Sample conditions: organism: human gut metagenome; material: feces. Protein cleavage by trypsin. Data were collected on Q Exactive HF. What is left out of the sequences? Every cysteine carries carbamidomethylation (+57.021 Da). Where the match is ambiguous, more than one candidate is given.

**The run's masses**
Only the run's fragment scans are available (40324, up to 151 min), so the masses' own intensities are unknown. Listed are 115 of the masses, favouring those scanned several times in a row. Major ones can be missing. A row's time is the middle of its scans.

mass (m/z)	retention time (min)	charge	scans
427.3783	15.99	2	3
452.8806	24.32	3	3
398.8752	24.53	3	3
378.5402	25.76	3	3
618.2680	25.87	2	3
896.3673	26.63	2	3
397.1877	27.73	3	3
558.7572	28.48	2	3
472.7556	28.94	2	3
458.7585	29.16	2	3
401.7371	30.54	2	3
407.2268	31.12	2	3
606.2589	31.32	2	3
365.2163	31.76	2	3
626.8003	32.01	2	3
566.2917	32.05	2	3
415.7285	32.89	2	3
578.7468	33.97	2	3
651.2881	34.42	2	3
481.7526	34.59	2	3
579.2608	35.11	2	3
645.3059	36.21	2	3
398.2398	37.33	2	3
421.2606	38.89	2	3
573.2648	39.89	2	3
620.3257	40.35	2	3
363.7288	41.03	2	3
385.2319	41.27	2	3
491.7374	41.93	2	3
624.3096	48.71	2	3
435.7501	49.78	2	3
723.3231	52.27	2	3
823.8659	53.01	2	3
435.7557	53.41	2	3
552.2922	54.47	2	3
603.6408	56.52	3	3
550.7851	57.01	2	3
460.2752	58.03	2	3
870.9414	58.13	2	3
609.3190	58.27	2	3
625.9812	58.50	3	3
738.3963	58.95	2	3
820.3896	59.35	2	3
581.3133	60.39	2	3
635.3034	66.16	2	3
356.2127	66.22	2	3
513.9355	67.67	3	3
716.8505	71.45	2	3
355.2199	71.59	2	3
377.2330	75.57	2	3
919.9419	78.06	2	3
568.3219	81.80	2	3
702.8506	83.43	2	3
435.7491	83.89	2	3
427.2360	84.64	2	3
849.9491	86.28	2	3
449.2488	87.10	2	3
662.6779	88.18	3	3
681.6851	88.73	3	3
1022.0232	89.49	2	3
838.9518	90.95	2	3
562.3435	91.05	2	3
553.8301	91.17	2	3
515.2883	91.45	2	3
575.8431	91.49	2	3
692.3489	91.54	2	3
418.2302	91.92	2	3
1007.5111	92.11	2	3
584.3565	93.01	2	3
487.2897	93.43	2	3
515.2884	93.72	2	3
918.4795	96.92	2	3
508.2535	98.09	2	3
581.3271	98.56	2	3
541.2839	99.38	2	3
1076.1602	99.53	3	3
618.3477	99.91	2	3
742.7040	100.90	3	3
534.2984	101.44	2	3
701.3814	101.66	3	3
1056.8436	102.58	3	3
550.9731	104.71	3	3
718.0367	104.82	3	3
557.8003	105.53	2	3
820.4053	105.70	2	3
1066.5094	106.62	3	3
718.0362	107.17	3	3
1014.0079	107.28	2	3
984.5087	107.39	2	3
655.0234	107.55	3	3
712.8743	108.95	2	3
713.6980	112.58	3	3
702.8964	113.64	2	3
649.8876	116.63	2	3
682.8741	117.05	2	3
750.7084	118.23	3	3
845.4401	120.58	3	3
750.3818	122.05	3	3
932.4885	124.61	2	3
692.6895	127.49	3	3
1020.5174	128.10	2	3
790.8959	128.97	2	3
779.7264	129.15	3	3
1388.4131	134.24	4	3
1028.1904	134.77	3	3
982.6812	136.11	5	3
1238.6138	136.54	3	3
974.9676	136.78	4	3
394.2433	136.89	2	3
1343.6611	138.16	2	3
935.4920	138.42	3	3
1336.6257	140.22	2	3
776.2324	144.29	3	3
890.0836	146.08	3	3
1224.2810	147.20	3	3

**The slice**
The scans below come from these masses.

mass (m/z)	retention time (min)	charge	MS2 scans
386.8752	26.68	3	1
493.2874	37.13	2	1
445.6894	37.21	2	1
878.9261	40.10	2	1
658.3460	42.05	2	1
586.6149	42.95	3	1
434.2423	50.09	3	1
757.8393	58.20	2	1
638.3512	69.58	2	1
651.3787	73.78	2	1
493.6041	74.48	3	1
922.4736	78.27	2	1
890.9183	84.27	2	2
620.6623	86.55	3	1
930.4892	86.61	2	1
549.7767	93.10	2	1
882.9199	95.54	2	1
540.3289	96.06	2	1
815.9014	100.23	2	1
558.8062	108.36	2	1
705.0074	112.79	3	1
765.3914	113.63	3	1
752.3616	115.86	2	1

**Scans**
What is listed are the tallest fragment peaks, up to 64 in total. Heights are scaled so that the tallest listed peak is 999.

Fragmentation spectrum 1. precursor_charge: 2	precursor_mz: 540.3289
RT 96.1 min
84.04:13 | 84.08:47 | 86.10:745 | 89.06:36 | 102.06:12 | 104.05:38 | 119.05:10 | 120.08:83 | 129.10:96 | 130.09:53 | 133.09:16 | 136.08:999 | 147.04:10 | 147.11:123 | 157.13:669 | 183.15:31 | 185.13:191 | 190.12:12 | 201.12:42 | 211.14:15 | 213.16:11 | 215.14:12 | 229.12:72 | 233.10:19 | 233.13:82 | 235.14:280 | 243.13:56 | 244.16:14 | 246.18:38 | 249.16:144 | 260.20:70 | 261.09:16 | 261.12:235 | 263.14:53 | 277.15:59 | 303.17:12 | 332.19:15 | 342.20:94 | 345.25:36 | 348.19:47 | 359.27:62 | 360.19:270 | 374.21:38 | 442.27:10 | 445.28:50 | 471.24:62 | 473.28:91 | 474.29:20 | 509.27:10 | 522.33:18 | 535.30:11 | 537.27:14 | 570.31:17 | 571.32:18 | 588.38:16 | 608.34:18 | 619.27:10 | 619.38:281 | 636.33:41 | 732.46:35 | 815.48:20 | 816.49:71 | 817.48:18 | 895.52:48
What it could be:
  AIYLPYVIK, probability 0.99
Interpreted peaks: 84.08 -> Imm-K-NH3 | 86.10 -> Imm-L/I | 129.10 -> y_1-H2O | 130.09 -> y_1-NH3 | 136.08 -> Imm-Y | 147.11 -> y_1 | 157.13 -> a_2 | 183.15 -> internal LP-CO | 185.13 -> b_2 | 211.14 -> internal LP | 213.16 -> internal VI | 233.13 -> internal PY-CO | 235.14 -> internal YV-CO | 249.16 -> internal IY-CO | 260.20 -> y_2 | 261.12 -> internal PY | 263.14 -> internal YV | 277.15 -> internal IY | 348.19 -> b_3 | 359.27 -> y_3 | 360.19 -> internal PYV | 374.21 -> internal YLP | 473.28 -> internal LPYV | 474.29 -> internal LPYV 13C | 522.33 -> y_4 | 537.27 -> internal YLPY | 619.38 -> y_5 | 732.46 -> y_6 | 895.52 -> y_7

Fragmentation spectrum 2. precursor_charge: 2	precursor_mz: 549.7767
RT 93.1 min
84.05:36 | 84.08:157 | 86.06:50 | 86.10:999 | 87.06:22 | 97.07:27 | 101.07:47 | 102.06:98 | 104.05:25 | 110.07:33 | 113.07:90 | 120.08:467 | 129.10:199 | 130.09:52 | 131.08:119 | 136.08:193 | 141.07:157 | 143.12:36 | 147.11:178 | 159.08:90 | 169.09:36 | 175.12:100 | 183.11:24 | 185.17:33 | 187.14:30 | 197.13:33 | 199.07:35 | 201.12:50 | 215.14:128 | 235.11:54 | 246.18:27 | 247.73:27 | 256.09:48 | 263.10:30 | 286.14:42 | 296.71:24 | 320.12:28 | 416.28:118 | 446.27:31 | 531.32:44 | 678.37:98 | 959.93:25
What it could be:
  GTDFFDGIVK, probability 0.50
  GTDFFDGLVK, probability 0.50
Interpreted peaks, taking the likeliest candidate: 84.08 -> Imm-K-NH3 | 86.10 -> Imm-L/I | 120.08 -> Imm-F | 129.10 -> y_1-H2O | 130.09 -> y_1-NH3 | 131.08 -> a_2 | 141.07 -> b_2-H2O | 147.11 -> y_1 | 159.08 -> b_2 | 235.11 -> internal DF-CO | 246.18 -> y_2 | 256.09 -> b_3-H2O | 263.10 -> internal DF | 286.14 -> internal DGI | 320.12 -> internal FDG | 416.28 -> y_4 | 531.32 -> y_5 | 678.37 -> y_6

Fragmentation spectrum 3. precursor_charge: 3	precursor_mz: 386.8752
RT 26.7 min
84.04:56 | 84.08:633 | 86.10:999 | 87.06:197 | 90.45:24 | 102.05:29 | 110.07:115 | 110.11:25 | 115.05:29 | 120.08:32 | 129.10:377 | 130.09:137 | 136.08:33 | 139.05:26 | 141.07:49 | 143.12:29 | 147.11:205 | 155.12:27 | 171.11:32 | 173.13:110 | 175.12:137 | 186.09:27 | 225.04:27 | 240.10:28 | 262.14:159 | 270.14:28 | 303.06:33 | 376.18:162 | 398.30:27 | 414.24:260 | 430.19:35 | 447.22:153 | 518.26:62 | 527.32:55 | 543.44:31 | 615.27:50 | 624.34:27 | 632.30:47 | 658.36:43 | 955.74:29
What it could be:
  KVDALNAANDK, probability 0.99
Interpreted peaks: 84.08 -> Imm-K-NH3 | 86.10 -> Imm-L/I | 87.06 -> Imm-N | 129.10 -> y_1-H2O | 130.09 -> y_1-NH3 | 147.11 -> y_1 | 186.09 -> internal NA | 262.14 -> y_2 | 376.18 -> y_3 | 414.24 -> b_4 | 430.19 -> y_4-NH3 | 447.22 -> y_4 | 518.26 -> y_5 | 527.32 -> b_5 | 615.27 -> y_6-NH3 | 624.34 -> b_6-NH3 | 632.30 -> y_6

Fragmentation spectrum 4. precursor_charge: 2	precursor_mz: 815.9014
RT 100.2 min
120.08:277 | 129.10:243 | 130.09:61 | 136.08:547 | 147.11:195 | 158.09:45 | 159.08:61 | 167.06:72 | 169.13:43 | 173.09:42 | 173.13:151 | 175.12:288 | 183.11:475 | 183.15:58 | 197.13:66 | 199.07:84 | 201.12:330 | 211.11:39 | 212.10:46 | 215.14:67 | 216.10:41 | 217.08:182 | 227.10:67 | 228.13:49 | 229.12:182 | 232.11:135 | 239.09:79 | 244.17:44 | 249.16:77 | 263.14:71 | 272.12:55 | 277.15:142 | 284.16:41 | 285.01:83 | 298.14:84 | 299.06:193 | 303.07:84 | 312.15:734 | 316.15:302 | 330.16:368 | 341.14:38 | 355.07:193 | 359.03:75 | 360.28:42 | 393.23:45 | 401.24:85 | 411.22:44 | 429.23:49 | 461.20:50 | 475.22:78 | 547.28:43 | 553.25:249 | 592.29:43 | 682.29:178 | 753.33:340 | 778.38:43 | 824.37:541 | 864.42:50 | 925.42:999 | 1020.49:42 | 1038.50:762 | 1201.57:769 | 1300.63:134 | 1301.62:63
What it could be:
  LSEVYLTAAECAFR as its M+1 isotope, probability 0.99
Interpreted peaks: 120.08 -> Imm-F | 136.08 -> Imm-Y | 158.09 -> y_1-NH3 | 173.09 -> internal TA | 173.13 -> a_2 | 175.12 -> y_1 | 183.11 -> b_2-H2O | 197.13 -> internal LT-H2O | 199.07 -> internal SE-H2O | 201.12 -> b_2 | 211.11 -> internal EV-H2O | 215.14 -> internal LT | 217.08 -> internal SE | 229.12 -> internal EV | 249.16 -> internal YL-CO | 263.14 -> internal VY | 272.12 -> internal AAE | 277.15 -> internal YL | 298.14 -> internal SEV-H2O | 312.15 -> b_3-H2O | 316.15 -> internal SEV | 330.16 -> b_3 | 393.23 -> y_3 | 401.24 -> a_4 | 411.22 -> b_4-H2O | 429.23 -> b_4 | 553.25 -> y_4 | 592.29 -> b_5 | 682.29 -> y_5 | 753.33 -> y_6 | 824.37 -> y_7 | 925.42 -> y_8 | 1020.49 -> y_9-H2O | 1038.50 -> y_9 | 1201.57 -> y_10 | 1300.63 -> y_11 | 1301.62 -> y_11 13C

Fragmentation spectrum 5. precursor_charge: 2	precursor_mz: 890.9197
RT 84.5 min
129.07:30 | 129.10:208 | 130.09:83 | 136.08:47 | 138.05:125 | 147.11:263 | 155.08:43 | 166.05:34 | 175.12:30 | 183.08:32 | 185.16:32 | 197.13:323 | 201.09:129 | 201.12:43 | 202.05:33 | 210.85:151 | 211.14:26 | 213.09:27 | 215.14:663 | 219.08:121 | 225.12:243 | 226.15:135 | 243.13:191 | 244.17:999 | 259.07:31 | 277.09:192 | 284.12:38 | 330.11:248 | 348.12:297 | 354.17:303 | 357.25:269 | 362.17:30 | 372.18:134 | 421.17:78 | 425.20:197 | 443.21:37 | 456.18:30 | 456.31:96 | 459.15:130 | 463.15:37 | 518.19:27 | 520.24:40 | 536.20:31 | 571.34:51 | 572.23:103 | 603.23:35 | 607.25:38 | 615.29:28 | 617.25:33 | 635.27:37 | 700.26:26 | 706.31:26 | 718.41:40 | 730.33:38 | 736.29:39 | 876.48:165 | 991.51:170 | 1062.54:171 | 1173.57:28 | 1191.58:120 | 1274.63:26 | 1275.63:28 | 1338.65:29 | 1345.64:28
What it could be:
  EIEAM[Oxidation]EADGTFDVLPK, probability 0.99
Interpreted peaks: 129.10 -> y_1-H2O | 130.09 -> y_1-NH3 | 147.11 -> y_1 | 183.08 -> internal EA-H2O | 201.09 -> internal EA | 211.14 -> internal LP | 215.14 -> a_2 | 219.08 -> internal AM[Oxidation] | 225.12 -> b_2-H2O | 226.15 -> y_2-H2O | 243.13 -> b_2 | 244.17 -> y_2 | 259.07 -> internal M[Oxidation]E-H2O | 277.09 -> internal M[Oxidation]E | 330.11 -> internal EAM[Oxidation]-H2O | 348.12 -> internal EAM[Oxidation] | 354.17 -> b_3-H2O | 357.25 -> y_3 | 362.17 -> internal FDV | 372.18 -> b_3 | 421.17 -> internal DGTF | 425.20 -> b_4-H2O | 443.21 -> b_4 | 456.31 -> y_4 | 463.15 -> internal M[Oxidation]EAD | 571.34 -> y_5 | 572.23 -> b_5-H2O | 718.41 -> y_6 | 876.48 -> y_8 | 991.51 -> y_9 | 1062.54 -> y_10 | 1173.57 -> y_11-H2O | 1191.58 -> y_11 | 1274.63 -> y_12-CH4SO | 1275.63 -> y_12-CH4SO 13C | 1345.64 -> y_13-CH4SO

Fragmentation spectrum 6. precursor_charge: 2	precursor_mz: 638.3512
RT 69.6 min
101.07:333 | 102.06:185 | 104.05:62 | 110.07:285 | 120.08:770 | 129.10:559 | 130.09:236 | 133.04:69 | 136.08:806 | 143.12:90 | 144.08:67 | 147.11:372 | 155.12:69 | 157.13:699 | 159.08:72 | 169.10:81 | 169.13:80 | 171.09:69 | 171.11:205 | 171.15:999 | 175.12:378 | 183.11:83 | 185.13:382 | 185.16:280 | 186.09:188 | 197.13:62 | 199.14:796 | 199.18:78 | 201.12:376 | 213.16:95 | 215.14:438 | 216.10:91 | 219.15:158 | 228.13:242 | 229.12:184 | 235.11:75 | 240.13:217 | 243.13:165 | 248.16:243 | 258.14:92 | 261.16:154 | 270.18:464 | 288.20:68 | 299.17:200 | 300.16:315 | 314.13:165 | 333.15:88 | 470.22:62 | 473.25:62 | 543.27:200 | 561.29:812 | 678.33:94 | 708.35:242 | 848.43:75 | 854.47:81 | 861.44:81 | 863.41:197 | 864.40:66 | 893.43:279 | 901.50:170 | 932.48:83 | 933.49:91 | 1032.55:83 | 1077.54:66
What it could be:
  VVAINAFPTDTK, probability 0.99
Interpreted peaks: 120.08 -> Imm-F | 129.10 -> y_1-H2O | 130.09 -> y_1-NH3 | 147.11 -> y_1 | 171.15 -> a_2 | 199.14 -> b_2 | 248.16 -> y_2 | 270.18 -> b_3 | 299.17 -> internal AIN | 314.13 -> internal PTD | 333.15 -> internal NAF | 543.27 -> y_5-H2O | 561.29 -> y_5 | 708.35 -> y_6 | 893.43 -> y_8

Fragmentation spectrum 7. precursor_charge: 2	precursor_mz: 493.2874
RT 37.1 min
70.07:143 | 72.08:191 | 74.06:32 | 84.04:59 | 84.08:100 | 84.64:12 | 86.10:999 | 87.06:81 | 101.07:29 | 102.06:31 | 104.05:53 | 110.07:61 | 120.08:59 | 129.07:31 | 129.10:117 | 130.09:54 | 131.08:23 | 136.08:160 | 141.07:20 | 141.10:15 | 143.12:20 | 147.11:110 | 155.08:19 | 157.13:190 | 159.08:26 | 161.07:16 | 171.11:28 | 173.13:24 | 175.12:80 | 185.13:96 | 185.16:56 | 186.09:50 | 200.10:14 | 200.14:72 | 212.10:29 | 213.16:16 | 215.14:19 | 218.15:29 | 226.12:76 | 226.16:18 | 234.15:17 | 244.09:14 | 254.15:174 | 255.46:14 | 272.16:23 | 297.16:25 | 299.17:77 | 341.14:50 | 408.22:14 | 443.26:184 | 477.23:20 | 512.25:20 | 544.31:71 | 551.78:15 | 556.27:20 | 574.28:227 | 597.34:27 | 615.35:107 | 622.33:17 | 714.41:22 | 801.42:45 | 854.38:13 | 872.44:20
What it could be:
  GTLVATPQAK, probability 0.99
Interpreted peaks: 70.07 -> Imm-P | 72.08 -> Imm-V | 74.06 -> Imm-T | 84.04 -> Imm-Q-NH3 | 84.08 -> Imm-K-NH3 | 86.10 -> Imm-L/I | 101.07 -> Imm-Q | 129.10 -> y_1-H2O | 130.09 -> y_1-NH3 | 131.08 -> a_2 | 141.07 -> b_2-H2O | 143.12 -> internal VA-CO | 147.11 -> y_1 | 159.08 -> b_2 | 171.11 -> internal VA | 185.16 -> internal LV-CO | 200.10 -> internal QA | 200.14 -> y_2-H2O | 213.16 -> internal LV | 215.14 -> internal TL | 218.15 -> y_2 | 226.12 -> internal PQ | 254.15 -> b_3-H2O | 272.16 -> b_3 | 297.16 -> internal PQA | 299.17 -> y_6-H2O(2+) | 443.26 -> y_4 | 544.31 -> y_5 | 597.34 -> y_6-H2O | 615.35 -> y_6 | 714.41 -> y_7

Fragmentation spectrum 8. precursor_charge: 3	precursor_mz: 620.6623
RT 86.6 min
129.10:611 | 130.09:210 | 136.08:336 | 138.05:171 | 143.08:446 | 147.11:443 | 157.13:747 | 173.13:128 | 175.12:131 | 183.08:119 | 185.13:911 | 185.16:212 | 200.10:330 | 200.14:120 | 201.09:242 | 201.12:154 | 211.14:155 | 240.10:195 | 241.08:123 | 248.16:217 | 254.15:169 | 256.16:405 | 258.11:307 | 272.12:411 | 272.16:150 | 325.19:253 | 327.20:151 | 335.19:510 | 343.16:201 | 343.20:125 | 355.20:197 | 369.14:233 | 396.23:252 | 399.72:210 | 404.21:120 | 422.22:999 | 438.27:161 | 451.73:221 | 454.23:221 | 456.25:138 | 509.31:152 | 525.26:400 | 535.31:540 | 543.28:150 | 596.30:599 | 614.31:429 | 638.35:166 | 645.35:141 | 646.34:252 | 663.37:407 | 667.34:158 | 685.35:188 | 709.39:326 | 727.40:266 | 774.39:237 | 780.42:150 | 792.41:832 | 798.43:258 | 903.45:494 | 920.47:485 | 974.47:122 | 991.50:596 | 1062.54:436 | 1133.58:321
What it could be:
  LAAAEASLAAAQEQLSSTK, probability 0.99
Interpreted peaks: 129.10 -> y_1-H2O | 130.09 -> y_1-NH3 | 143.08 -> internal AA | 147.11 -> y_1 | 157.13 -> a_2 | 173.13 -> internal SL-CO | 183.08 -> internal AE-H2O | 185.13 -> b_2 | 200.10 -> internal AQ | 201.09 -> internal AE | 201.12 -> internal SL | 240.10 -> internal QE-H2O | 248.16 -> y_2 | 254.15 -> internal ASL-H2O | 256.16 -> b_3 | 258.11 -> internal QE | 272.12 -> internal AAE | 272.16 -> internal ASL | 327.20 -> b_4 | 335.19 -> y_3 | 343.16 -> internal AAAE | 343.20 -> internal ASLA | 404.21 -> y_4-H2O | 422.22 -> y_4 | 451.73 -> y_8-H2O(2+) | 456.25 -> b_5 | 535.31 -> y_5 | 596.30 -> b_7-H2O | 614.31 -> b_7 | 645.35 -> y_6-H2O | 646.34 -> y_6-NH3 | 663.37 -> y_6 | 709.39 -> b_8-H2O | 727.40 -> b_8 | 774.39 -> y_7-H2O | 780.42 -> b_9-H2O | 792.41 -> y_7 | 798.43 -> b_9 | 903.45 -> y_8-NH3 | 920.47 -> y_8 | 974.47 -> y_9-NH3 | 991.50 -> y_9 | 1062.54 -> y_10 | 1133.58 -> y_11

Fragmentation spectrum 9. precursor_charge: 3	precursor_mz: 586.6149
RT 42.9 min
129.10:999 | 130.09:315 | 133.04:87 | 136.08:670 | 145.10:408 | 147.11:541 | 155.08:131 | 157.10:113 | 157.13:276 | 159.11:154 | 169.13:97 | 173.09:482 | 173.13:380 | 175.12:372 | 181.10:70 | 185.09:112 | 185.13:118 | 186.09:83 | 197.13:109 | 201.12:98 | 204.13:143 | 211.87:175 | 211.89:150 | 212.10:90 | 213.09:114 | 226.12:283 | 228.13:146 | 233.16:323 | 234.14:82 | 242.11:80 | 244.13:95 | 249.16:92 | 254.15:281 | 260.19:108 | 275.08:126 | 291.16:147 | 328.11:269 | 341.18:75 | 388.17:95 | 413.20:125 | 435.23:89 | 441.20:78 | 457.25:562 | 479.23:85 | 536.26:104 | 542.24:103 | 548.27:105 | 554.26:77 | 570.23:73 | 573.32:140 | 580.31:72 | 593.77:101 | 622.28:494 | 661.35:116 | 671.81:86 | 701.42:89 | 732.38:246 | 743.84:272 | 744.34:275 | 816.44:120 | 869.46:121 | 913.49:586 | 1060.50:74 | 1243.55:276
What it could be:
  ATVGSVGN[Deamidated]SDHALEQSGK, probability 0.98
Interpreted peaks: 129.10 -> y_1-H2O | 130.09 -> y_1-NH3 | 145.10 -> a_2 | 147.11 -> y_1 | 155.08 -> b_2-H2O | 173.09 -> b_2 | 204.13 -> y_2 | 226.12 -> internal VGS-H2O | 244.13 -> internal VGS | 254.15 -> b_3-H2O | 291.16 -> y_3 | 435.23 -> y_8(2+) | 536.26 -> y_10(2+) | 548.27 -> y_5 | 593.77 -> y_11(2+) | 622.28 -> y_12(2+) | 661.35 -> y_6 | 671.81 -> y_13(2+) | 732.38 -> y_7 | 743.84 -> y_15(2+) | 744.34 -> y_15(2+) 13C | 869.46 -> y_8 | 1243.55 -> y_12

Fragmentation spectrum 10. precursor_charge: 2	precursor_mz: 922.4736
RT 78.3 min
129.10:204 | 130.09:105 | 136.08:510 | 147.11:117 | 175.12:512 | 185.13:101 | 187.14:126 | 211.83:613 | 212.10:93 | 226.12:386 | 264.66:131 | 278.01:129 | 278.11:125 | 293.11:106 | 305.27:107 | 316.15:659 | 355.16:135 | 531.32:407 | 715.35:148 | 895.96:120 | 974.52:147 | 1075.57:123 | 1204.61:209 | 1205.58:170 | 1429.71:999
What it could be:
  SDLVPQETTGGLDSVAVR, probability 0.90
Interpreted peaks: 175.12 -> y_1 | 226.12 -> internal PQ | 316.15 -> b_3 | 355.16 -> internal PQE | 531.32 -> y_5 | 974.52 -> y_10 | 1075.57 -> y_11 | 1204.61 -> y_12 | 1429.71 -> y_14

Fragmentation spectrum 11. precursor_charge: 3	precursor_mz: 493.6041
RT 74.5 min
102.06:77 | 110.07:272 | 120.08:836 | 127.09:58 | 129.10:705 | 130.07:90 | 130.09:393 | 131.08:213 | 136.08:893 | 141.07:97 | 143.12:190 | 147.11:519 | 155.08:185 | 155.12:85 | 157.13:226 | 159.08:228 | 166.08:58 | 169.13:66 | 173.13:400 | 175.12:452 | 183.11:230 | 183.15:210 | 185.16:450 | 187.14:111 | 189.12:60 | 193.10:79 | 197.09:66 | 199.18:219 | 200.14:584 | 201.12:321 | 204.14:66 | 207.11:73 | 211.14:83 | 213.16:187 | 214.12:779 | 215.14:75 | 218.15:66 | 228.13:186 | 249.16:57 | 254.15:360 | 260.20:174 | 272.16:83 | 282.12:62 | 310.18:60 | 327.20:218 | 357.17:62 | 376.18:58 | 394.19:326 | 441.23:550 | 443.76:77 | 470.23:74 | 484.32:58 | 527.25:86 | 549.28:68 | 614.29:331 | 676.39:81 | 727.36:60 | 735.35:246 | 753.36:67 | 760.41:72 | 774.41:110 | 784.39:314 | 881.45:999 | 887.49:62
What it could be:
  ASIVNLPGISGHADK, probability 0.99
Interpreted peaks: 110.07 -> Imm-H | 129.10 -> y_1-H2O | 130.09 -> y_1-NH3 | 131.08 -> a_2 | 141.07 -> b_2-H2O | 147.11 -> y_1 | 159.08 -> b_2 | 254.15 -> b_3-H2O | 272.16 -> b_3 | 282.12 -> internal SGH | 327.20 -> internal IVN | 441.23 -> y_9(2+) | 470.23 -> y_4 | 527.25 -> y_5 | 549.28 -> internal PGISGH | 614.29 -> y_6 | 727.36 -> y_7 | 784.39 -> y_8 | 881.45 -> y_9

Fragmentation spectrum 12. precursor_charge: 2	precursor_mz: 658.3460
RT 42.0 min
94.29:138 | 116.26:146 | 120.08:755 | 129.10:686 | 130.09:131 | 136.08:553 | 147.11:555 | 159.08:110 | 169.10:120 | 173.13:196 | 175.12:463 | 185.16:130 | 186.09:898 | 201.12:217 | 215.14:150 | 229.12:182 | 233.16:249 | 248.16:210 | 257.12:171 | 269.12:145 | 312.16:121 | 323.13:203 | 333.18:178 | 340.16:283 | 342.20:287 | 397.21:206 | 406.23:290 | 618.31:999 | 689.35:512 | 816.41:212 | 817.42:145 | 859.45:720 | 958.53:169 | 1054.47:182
What it could be:
  ANATVGLAPDGTTK, probability 0.99
Interpreted peaks: 129.10 -> y_1-H2O | 130.09 -> y_1-NH3 | 147.11 -> y_1 | 159.08 -> internal GT | 169.10 -> internal AP | 173.13 -> internal TV-CO | 186.09 -> b_2 | 201.12 -> internal TV | 248.16 -> y_2 | 257.12 -> b_3 | 340.16 -> b_4-H2O | 397.21 -> internal LAPD | 406.23 -> y_4 | 618.31 -> y_6 | 689.35 -> y_7 | 859.45 -> y_9

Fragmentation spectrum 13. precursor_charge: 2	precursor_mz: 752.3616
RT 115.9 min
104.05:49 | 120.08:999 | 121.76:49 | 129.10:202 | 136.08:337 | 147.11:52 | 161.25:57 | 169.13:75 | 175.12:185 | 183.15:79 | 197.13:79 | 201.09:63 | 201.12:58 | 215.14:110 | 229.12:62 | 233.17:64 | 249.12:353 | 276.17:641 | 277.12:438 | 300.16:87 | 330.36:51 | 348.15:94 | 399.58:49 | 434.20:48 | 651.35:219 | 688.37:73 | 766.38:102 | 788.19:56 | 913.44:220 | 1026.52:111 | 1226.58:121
What it could be:
  FEAELFDFIDTR as its M+1 isotope, probability 0.99
Interpreted peaks: 120.08 -> Imm-F | 175.12 -> y_1 | 201.09 -> internal EA | 201.12 -> internal ID-CO | 229.12 -> internal ID | 249.12 -> a_2 | 276.17 -> y_2 | 277.12 -> b_2 | 348.15 -> b_3 | 651.35 -> y_5 | 766.38 -> y_6 | 913.44 -> y_7 | 1026.52 -> y_8

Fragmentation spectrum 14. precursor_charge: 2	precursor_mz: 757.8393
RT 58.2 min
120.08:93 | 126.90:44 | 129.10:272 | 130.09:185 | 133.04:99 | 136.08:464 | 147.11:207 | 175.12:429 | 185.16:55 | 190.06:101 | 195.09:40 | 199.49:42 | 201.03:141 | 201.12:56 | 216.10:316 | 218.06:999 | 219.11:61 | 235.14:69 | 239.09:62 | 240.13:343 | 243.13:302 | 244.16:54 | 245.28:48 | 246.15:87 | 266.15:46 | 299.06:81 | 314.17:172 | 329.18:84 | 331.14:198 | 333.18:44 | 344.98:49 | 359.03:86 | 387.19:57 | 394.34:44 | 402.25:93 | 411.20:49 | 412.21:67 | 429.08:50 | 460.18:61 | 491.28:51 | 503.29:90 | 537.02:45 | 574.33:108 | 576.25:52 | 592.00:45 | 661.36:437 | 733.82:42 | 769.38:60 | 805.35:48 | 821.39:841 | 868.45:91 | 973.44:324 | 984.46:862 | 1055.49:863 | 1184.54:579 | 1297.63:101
What it could be:
  GCLEAYCSATGVAR, probability 0.99
Interpreted peaks: 133.04 -> Imm-C(cam) | 136.08 -> Imm-Y | 175.12 -> y_1 | 190.06 -> a_2 | 218.06 -> b_2 | 243.13 -> internal LE | 246.15 -> y_2 | 314.17 -> internal LEA | 329.18 -> internal ATGV | 331.14 -> b_3 | 402.25 -> y_4 | 411.20 -> y_8(2+) | 460.18 -> b_4 | 503.29 -> y_5 | 574.33 -> y_6 | 661.36 -> y_7 | 821.39 -> y_8 | 984.46 -> y_9 | 1055.49 -> y_10 | 1184.54 -> y_11

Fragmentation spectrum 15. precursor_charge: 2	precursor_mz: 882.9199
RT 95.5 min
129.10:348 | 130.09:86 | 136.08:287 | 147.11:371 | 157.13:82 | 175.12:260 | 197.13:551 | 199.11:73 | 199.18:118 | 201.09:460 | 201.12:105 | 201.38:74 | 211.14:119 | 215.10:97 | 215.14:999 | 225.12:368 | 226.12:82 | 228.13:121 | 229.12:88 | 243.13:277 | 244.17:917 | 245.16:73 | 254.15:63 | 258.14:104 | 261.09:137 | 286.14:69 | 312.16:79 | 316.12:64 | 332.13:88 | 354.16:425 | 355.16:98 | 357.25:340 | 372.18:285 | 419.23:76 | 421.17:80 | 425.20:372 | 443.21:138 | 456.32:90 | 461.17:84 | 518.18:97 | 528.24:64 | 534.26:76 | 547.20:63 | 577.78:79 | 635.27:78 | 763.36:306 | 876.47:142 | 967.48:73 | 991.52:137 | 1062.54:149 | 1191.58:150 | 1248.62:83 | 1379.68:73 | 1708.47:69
Relative to scan 5, this peptide measures about 16.00 Da lighter. The peaks in common include scan 5's b_4, y_1, y_2, y_3, y_4, y_9, y_10 and y_11.
What it could be:
  EIEAMEADGTFDVLPK, probability 0.99
Interpreted peaks: 129.10 -> y_1-H2O | 130.09 -> y_1-NH3 | 147.11 -> y_1 | 201.09 -> internal EA | 211.14 -> internal LP | 215.10 -> internal DV | 215.14 -> a_2 | 225.12 -> b_2-H2O | 243.13 -> b_2 | 244.17 -> y_2 | 261.09 -> internal ME | 316.12 -> internal EAD | 332.13 -> internal EAM | 354.16 -> b_3-H2O | 355.16 -> b_3-H2O 13C | 357.25 -> y_3 | 372.18 -> b_3 | 421.17 -> internal DGTF | 425.20 -> b_4-H2O | 443.21 -> b_4 | 456.32 -> y_4 | 461.17 -> internal EAME | 991.52 -> y_9 | 1062.54 -> y_10 | 1191.58 -> y_11

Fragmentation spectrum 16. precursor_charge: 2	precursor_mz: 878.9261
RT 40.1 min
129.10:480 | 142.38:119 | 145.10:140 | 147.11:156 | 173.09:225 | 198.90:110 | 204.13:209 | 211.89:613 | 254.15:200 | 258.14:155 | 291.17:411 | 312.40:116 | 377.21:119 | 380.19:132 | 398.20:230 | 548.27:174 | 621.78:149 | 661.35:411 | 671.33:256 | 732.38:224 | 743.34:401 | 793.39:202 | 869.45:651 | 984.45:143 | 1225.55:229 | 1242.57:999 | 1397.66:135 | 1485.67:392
Relative to scan 9, this peptide measures about 0.99 Da lighter. Shared peaks include scan 9's b_2, y_1, y_2, y_3, y_5, y_6, y_7 and y_8. Moved by the same mass, divided by the ion's charge: scan 9's y_12 to 1242.57, y_12(2+) to 621.78, y_13(2+) to 671.33, y_15(2+) to 743.34.
What it could be:
  ATVGSVGNSDHALEQSGK, probability 0.99
Interpreted peaks: 129.10 -> y_1-H2O | 145.10 -> a_2 | 147.11 -> y_1 | 173.09 -> b_2 | 204.13 -> y_2 | 254.15 -> b_3-H2O | 258.14 -> internal TVG | 291.17 -> y_3 | 398.20 -> b_5-H2O | 548.27 -> y_5 | 621.78 -> y_12(2+) | 661.35 -> y_6 | 671.33 -> y_13(2+) | 732.38 -> y_7 | 743.34 -> y_15(2+) | 869.45 -> y_8 | 984.45 -> y_9 | 1225.55 -> y_12-NH3 | 1242.57 -> y_12 | 1485.67 -> y_15

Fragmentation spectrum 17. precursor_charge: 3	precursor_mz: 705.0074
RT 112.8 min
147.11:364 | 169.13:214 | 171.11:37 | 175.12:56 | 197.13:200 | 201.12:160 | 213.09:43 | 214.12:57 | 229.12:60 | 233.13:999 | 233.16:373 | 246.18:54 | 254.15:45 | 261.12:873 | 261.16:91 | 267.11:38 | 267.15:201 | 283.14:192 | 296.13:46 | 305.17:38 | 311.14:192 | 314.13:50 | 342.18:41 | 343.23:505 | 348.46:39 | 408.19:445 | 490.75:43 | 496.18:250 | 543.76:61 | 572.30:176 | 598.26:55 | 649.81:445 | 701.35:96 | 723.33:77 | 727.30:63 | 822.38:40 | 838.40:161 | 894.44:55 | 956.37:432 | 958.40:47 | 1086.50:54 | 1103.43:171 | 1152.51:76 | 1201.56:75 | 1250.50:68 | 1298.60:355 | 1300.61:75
What it could be:
  FLPYFFPDTFHEGGDPVK, probability 0.99
Interpreted peaks: 147.11 -> y_1 | 233.16 -> a_2 | 246.18 -> y_2 | 261.16 -> b_2 | 296.13 -> internal PDT-H2O | 314.13 -> internal PDT | 342.18 -> y_7-H2O(2+) | 343.23 -> y_3 | 408.19 -> internal PYF | 543.76 -> y_10(2+) | 572.30 -> y_6 | 598.26 -> internal PDTFH | 649.81 -> y_12(2+) | 701.35 -> y_7 | 723.33 -> y_13(2+) | 727.30 -> internal PDTFHE | 838.40 -> y_8 | 894.44 -> b_7-H2O | 1086.50 -> y_10 | 1201.56 -> y_11 | 1298.60 -> y_12

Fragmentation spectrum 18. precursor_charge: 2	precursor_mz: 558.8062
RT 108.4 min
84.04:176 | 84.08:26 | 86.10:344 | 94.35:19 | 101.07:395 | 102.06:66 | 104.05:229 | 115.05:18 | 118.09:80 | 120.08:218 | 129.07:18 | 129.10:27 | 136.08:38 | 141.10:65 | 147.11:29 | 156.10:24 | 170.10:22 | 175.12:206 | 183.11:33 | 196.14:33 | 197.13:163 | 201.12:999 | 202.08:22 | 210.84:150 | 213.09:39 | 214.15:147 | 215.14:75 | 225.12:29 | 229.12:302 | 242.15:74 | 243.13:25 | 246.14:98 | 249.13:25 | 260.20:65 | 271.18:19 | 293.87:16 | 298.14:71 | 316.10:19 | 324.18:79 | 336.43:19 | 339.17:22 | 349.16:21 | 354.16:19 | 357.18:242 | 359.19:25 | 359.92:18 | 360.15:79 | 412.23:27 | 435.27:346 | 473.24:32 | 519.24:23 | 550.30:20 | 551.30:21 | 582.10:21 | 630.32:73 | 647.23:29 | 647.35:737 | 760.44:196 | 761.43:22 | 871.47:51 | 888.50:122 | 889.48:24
What it could be:
  DIQIPDFLR, probability 0.99
Interpreted peaks: 84.04 -> Imm-Q-NH3 | 86.10 -> Imm-L/I | 101.07 -> Imm-Q | 120.08 -> Imm-F | 175.12 -> y_1 | 201.12 -> a_2 | 213.09 -> internal PD | 214.15 -> internal IQ-CO | 229.12 -> b_2 | 242.15 -> internal IQ | 271.18 -> y_2-NH3 | 324.18 -> y_5(2+) | 339.17 -> b_3-H2O | 357.18 -> b_3 | 360.15 -> internal PDF | 435.27 -> y_3 | 473.24 -> internal IPDF | 550.30 -> y_4 | 630.32 -> y_5-NH3 | 647.35 -> y_5 | 760.44 -> y_6 | 871.47 -> y_7-NH3 | 888.50 -> y_7

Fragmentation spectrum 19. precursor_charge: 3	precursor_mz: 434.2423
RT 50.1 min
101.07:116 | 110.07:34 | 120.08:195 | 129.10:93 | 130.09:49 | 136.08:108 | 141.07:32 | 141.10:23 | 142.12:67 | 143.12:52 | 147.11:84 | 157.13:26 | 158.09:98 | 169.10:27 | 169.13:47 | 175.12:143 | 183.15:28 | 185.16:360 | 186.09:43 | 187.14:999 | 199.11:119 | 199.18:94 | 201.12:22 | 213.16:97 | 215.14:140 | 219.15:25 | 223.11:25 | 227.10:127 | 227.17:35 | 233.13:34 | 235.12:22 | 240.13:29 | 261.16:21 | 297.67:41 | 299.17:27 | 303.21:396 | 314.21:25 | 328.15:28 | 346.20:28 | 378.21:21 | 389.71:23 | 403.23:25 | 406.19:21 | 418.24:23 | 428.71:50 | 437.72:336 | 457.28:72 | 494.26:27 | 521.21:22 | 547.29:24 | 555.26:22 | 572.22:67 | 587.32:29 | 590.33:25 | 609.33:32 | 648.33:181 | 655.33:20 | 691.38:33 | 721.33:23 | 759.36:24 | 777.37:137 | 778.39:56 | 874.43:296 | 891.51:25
What it could be:
  TIVLPETEDKR, probability 0.99
Interpreted peaks: 158.09 -> y_1-NH3 | 175.12 -> y_1 | 185.16 -> internal IV-CO | 187.14 -> a_2 | 199.11 -> internal PE-CO | 213.16 -> internal IV | 215.14 -> b_2 | 227.10 -> internal PE | 303.21 -> y_2 | 314.21 -> b_3 | 328.15 -> internal PET | 418.24 -> y_3 | 428.71 -> y_7-H2O(2+) | 437.72 -> y_7(2+) | 494.26 -> y_8(2+) | 547.29 -> y_4 | 572.22 -> internal PETED | 648.33 -> y_5 | 759.36 -> y_6-H2O | 777.37 -> y_6 | 778.39 -> y_6 13C | 874.43 -> y_7

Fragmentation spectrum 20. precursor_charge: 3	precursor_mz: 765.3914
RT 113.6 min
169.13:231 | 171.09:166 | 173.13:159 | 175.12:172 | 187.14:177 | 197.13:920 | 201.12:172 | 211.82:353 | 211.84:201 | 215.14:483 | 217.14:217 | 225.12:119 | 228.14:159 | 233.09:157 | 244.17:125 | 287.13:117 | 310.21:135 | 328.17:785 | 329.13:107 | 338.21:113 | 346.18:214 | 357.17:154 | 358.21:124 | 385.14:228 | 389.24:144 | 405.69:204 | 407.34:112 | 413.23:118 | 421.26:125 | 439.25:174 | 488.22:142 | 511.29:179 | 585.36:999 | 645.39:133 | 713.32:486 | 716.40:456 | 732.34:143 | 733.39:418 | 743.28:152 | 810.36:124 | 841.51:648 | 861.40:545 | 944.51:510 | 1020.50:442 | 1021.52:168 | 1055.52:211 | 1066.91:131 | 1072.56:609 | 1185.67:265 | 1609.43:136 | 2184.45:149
What it could be:
  FAHDELPPLLNAIEIDNDGAK as its M+2 isotope, probability 0.85
  something unlisted, probability 0.15
Interpreted peaks: 201.12 -> y_2-NH3 | 328.17 -> a_3 | 357.17 -> b_6(2+) | 405.69 -> b_7(2+) | 713.32 -> b_6 | 716.40 -> b_13(2+) | 732.34 -> y_7 | 733.39 -> y_14-NH3(2+) | 810.36 -> b_7 | 861.40 -> y_8 | 1020.50 -> b_9

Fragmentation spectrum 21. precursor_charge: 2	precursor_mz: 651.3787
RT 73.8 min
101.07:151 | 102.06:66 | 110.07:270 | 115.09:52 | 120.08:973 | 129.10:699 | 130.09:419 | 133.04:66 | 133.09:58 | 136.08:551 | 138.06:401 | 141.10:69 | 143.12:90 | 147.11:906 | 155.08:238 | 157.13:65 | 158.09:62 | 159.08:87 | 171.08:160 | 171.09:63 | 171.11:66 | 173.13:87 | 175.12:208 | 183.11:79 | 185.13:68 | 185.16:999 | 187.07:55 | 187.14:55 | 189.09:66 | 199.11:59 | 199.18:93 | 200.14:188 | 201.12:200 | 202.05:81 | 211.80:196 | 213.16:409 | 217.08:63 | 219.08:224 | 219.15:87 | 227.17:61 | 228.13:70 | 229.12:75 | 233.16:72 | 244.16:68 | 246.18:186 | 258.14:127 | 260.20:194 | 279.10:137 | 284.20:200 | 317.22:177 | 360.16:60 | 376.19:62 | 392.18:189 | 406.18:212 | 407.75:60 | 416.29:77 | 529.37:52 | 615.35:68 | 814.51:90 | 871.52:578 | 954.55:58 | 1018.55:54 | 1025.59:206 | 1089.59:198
What it could be:
  VIAM[Oxidation]GPTSIVGIK, probability 0.99
Interpreted peaks: 129.10 -> y_1-H2O | 130.09 -> y_1-NH3 | 147.11 -> y_1 | 185.16 -> a_2 | 213.16 -> b_2 | 260.20 -> y_2 | 284.20 -> b_3 | 317.22 -> y_3 | 407.75 -> y_8(2+) | 416.29 -> y_4 | 529.37 -> y_5 | 814.51 -> y_8 | 871.52 -> y_9 | 954.55 -> y_10-CH4SO | 1018.55 -> y_10 | 1025.59 -> y_11-CH4SO | 1089.59 -> y_11

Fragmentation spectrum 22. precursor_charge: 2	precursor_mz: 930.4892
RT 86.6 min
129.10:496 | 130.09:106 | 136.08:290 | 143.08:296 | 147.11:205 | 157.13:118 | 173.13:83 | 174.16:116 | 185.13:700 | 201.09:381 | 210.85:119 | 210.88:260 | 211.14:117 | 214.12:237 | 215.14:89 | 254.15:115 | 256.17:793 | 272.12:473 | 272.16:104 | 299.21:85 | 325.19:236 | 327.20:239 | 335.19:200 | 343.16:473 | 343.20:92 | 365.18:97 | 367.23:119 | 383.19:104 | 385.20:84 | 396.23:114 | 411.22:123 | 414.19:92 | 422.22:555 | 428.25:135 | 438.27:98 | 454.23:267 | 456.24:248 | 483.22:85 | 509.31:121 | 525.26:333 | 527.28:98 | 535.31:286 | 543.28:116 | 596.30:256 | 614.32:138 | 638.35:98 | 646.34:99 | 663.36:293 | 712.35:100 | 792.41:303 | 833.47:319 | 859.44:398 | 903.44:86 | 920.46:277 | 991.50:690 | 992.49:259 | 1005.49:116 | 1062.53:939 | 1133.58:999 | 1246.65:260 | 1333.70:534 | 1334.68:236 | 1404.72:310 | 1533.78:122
The same neutral mass as scan 8, at another charge and at about the same time. The peaks in common include that scan's y_4, y_5, y_6, y_7, y_8, y_9, y_10 and y_11.
What it could be:
  LAAAEASLAAAQEQLSSTK, probability 0.99
Interpreted peaks: 129.10 -> y_1-H2O | 130.09 -> y_1-NH3 | 143.08 -> internal AA | 147.11 -> y_1 | 157.13 -> a_2 | 185.13 -> b_2 | 201.09 -> internal AE | 214.12 -> internal AAA | 254.15 -> internal ASL-H2O | 256.17 -> b_3 | 272.12 -> internal AAE | 272.16 -> internal ASL | 299.21 -> a_4 | 327.20 -> b_4 | 335.19 -> y_3 | 343.16 -> internal AAAE | 343.20 -> internal ASLA | 422.22 -> y_4 | 428.25 -> a_5 | 456.24 -> b_5 | 527.28 -> b_6 | 535.31 -> y_5 | 596.30 -> b_7-H2O | 614.32 -> b_7 | 646.34 -> y_6-NH3 | 663.36 -> y_6 | 792.41 -> y_7 | 903.44 -> y_8-NH3 | 920.46 -> y_8 | 991.50 -> y_9 | 992.49 -> y_9 13C | 1062.53 -> y_10 | 1133.58 -> y_11 | 1246.65 -> y_12 | 1333.70 -> y_13 | 1404.72 -> y_14 | 1533.78 -> y_15

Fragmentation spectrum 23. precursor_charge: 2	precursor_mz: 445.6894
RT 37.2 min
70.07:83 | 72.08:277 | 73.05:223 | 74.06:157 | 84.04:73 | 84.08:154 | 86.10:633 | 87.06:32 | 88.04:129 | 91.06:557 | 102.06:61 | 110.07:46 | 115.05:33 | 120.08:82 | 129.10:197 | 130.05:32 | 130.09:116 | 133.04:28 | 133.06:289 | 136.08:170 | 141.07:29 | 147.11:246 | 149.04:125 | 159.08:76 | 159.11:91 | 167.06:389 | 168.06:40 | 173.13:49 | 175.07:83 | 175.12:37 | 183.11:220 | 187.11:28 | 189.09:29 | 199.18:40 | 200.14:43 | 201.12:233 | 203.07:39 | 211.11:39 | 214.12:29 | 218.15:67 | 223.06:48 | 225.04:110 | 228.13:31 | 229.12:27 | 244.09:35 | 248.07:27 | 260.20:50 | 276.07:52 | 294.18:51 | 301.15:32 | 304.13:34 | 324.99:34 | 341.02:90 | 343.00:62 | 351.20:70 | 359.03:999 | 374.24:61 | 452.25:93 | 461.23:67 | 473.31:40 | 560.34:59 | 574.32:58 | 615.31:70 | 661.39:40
What it could be:
  DCYTGFK, probability 0.90
Interpreted peaks: 74.06 -> Imm-T | 84.08 -> Imm-K-NH3 | 88.04 -> a_1 | 120.08 -> Imm-F | 129.10 -> y_1-H2O | 130.09 -> y_1-NH3 | 133.04 -> Imm-C(cam) | 136.08 -> Imm-Y | 147.11 -> y_1 | 248.07 -> a_2 | 276.07 -> b_2 | 294.18 -> y_2 | 351.20 -> y_3 | 452.25 -> y_4 | 615.31 -> y_5

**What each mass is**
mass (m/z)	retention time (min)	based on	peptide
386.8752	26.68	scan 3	KVDALNAANDK
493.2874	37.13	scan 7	GTLVATPQAK
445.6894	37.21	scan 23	DCYTGFK
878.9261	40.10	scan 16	ATVGSVGNSDHALEQSGK
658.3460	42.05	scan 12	ANATVGLAPDGTTK
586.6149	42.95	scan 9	ATVGSVGN[Deamidated]SDHALEQSGK
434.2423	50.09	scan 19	TIVLPETEDKR
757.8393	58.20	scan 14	GCLEAYCSATGVAR
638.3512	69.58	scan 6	VVAINAFPTDTK
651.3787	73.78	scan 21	VIAM[Oxidation]GPTSIVGIK
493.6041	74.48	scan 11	ASIVNLPGISGHADK
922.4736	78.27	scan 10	SDLVPQETTGGLDSVAVR
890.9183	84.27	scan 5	EIEAM[Oxidation]EADGTFDVLPK
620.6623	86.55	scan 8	LAAAEASLAAAQEQLSSTK
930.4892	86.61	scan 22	LAAAEASLAAAQEQLSSTK
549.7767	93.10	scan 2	GTDFFDGIVK (I or L uncertain)
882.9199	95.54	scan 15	EIEAMEADGTFDVLPK
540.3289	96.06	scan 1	AIYLPYVIK
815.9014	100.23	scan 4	LSEVYLTAAECAFR as its M+1 isotope
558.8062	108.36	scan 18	DIQIPDFLR
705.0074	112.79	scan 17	FLPYFFPDTFHEGGDPVK
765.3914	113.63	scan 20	FAHDELPPLLNAIEIDNDGAK as its M+2 isotope
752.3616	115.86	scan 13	FEAELFDFIDTR as its M+1 isotope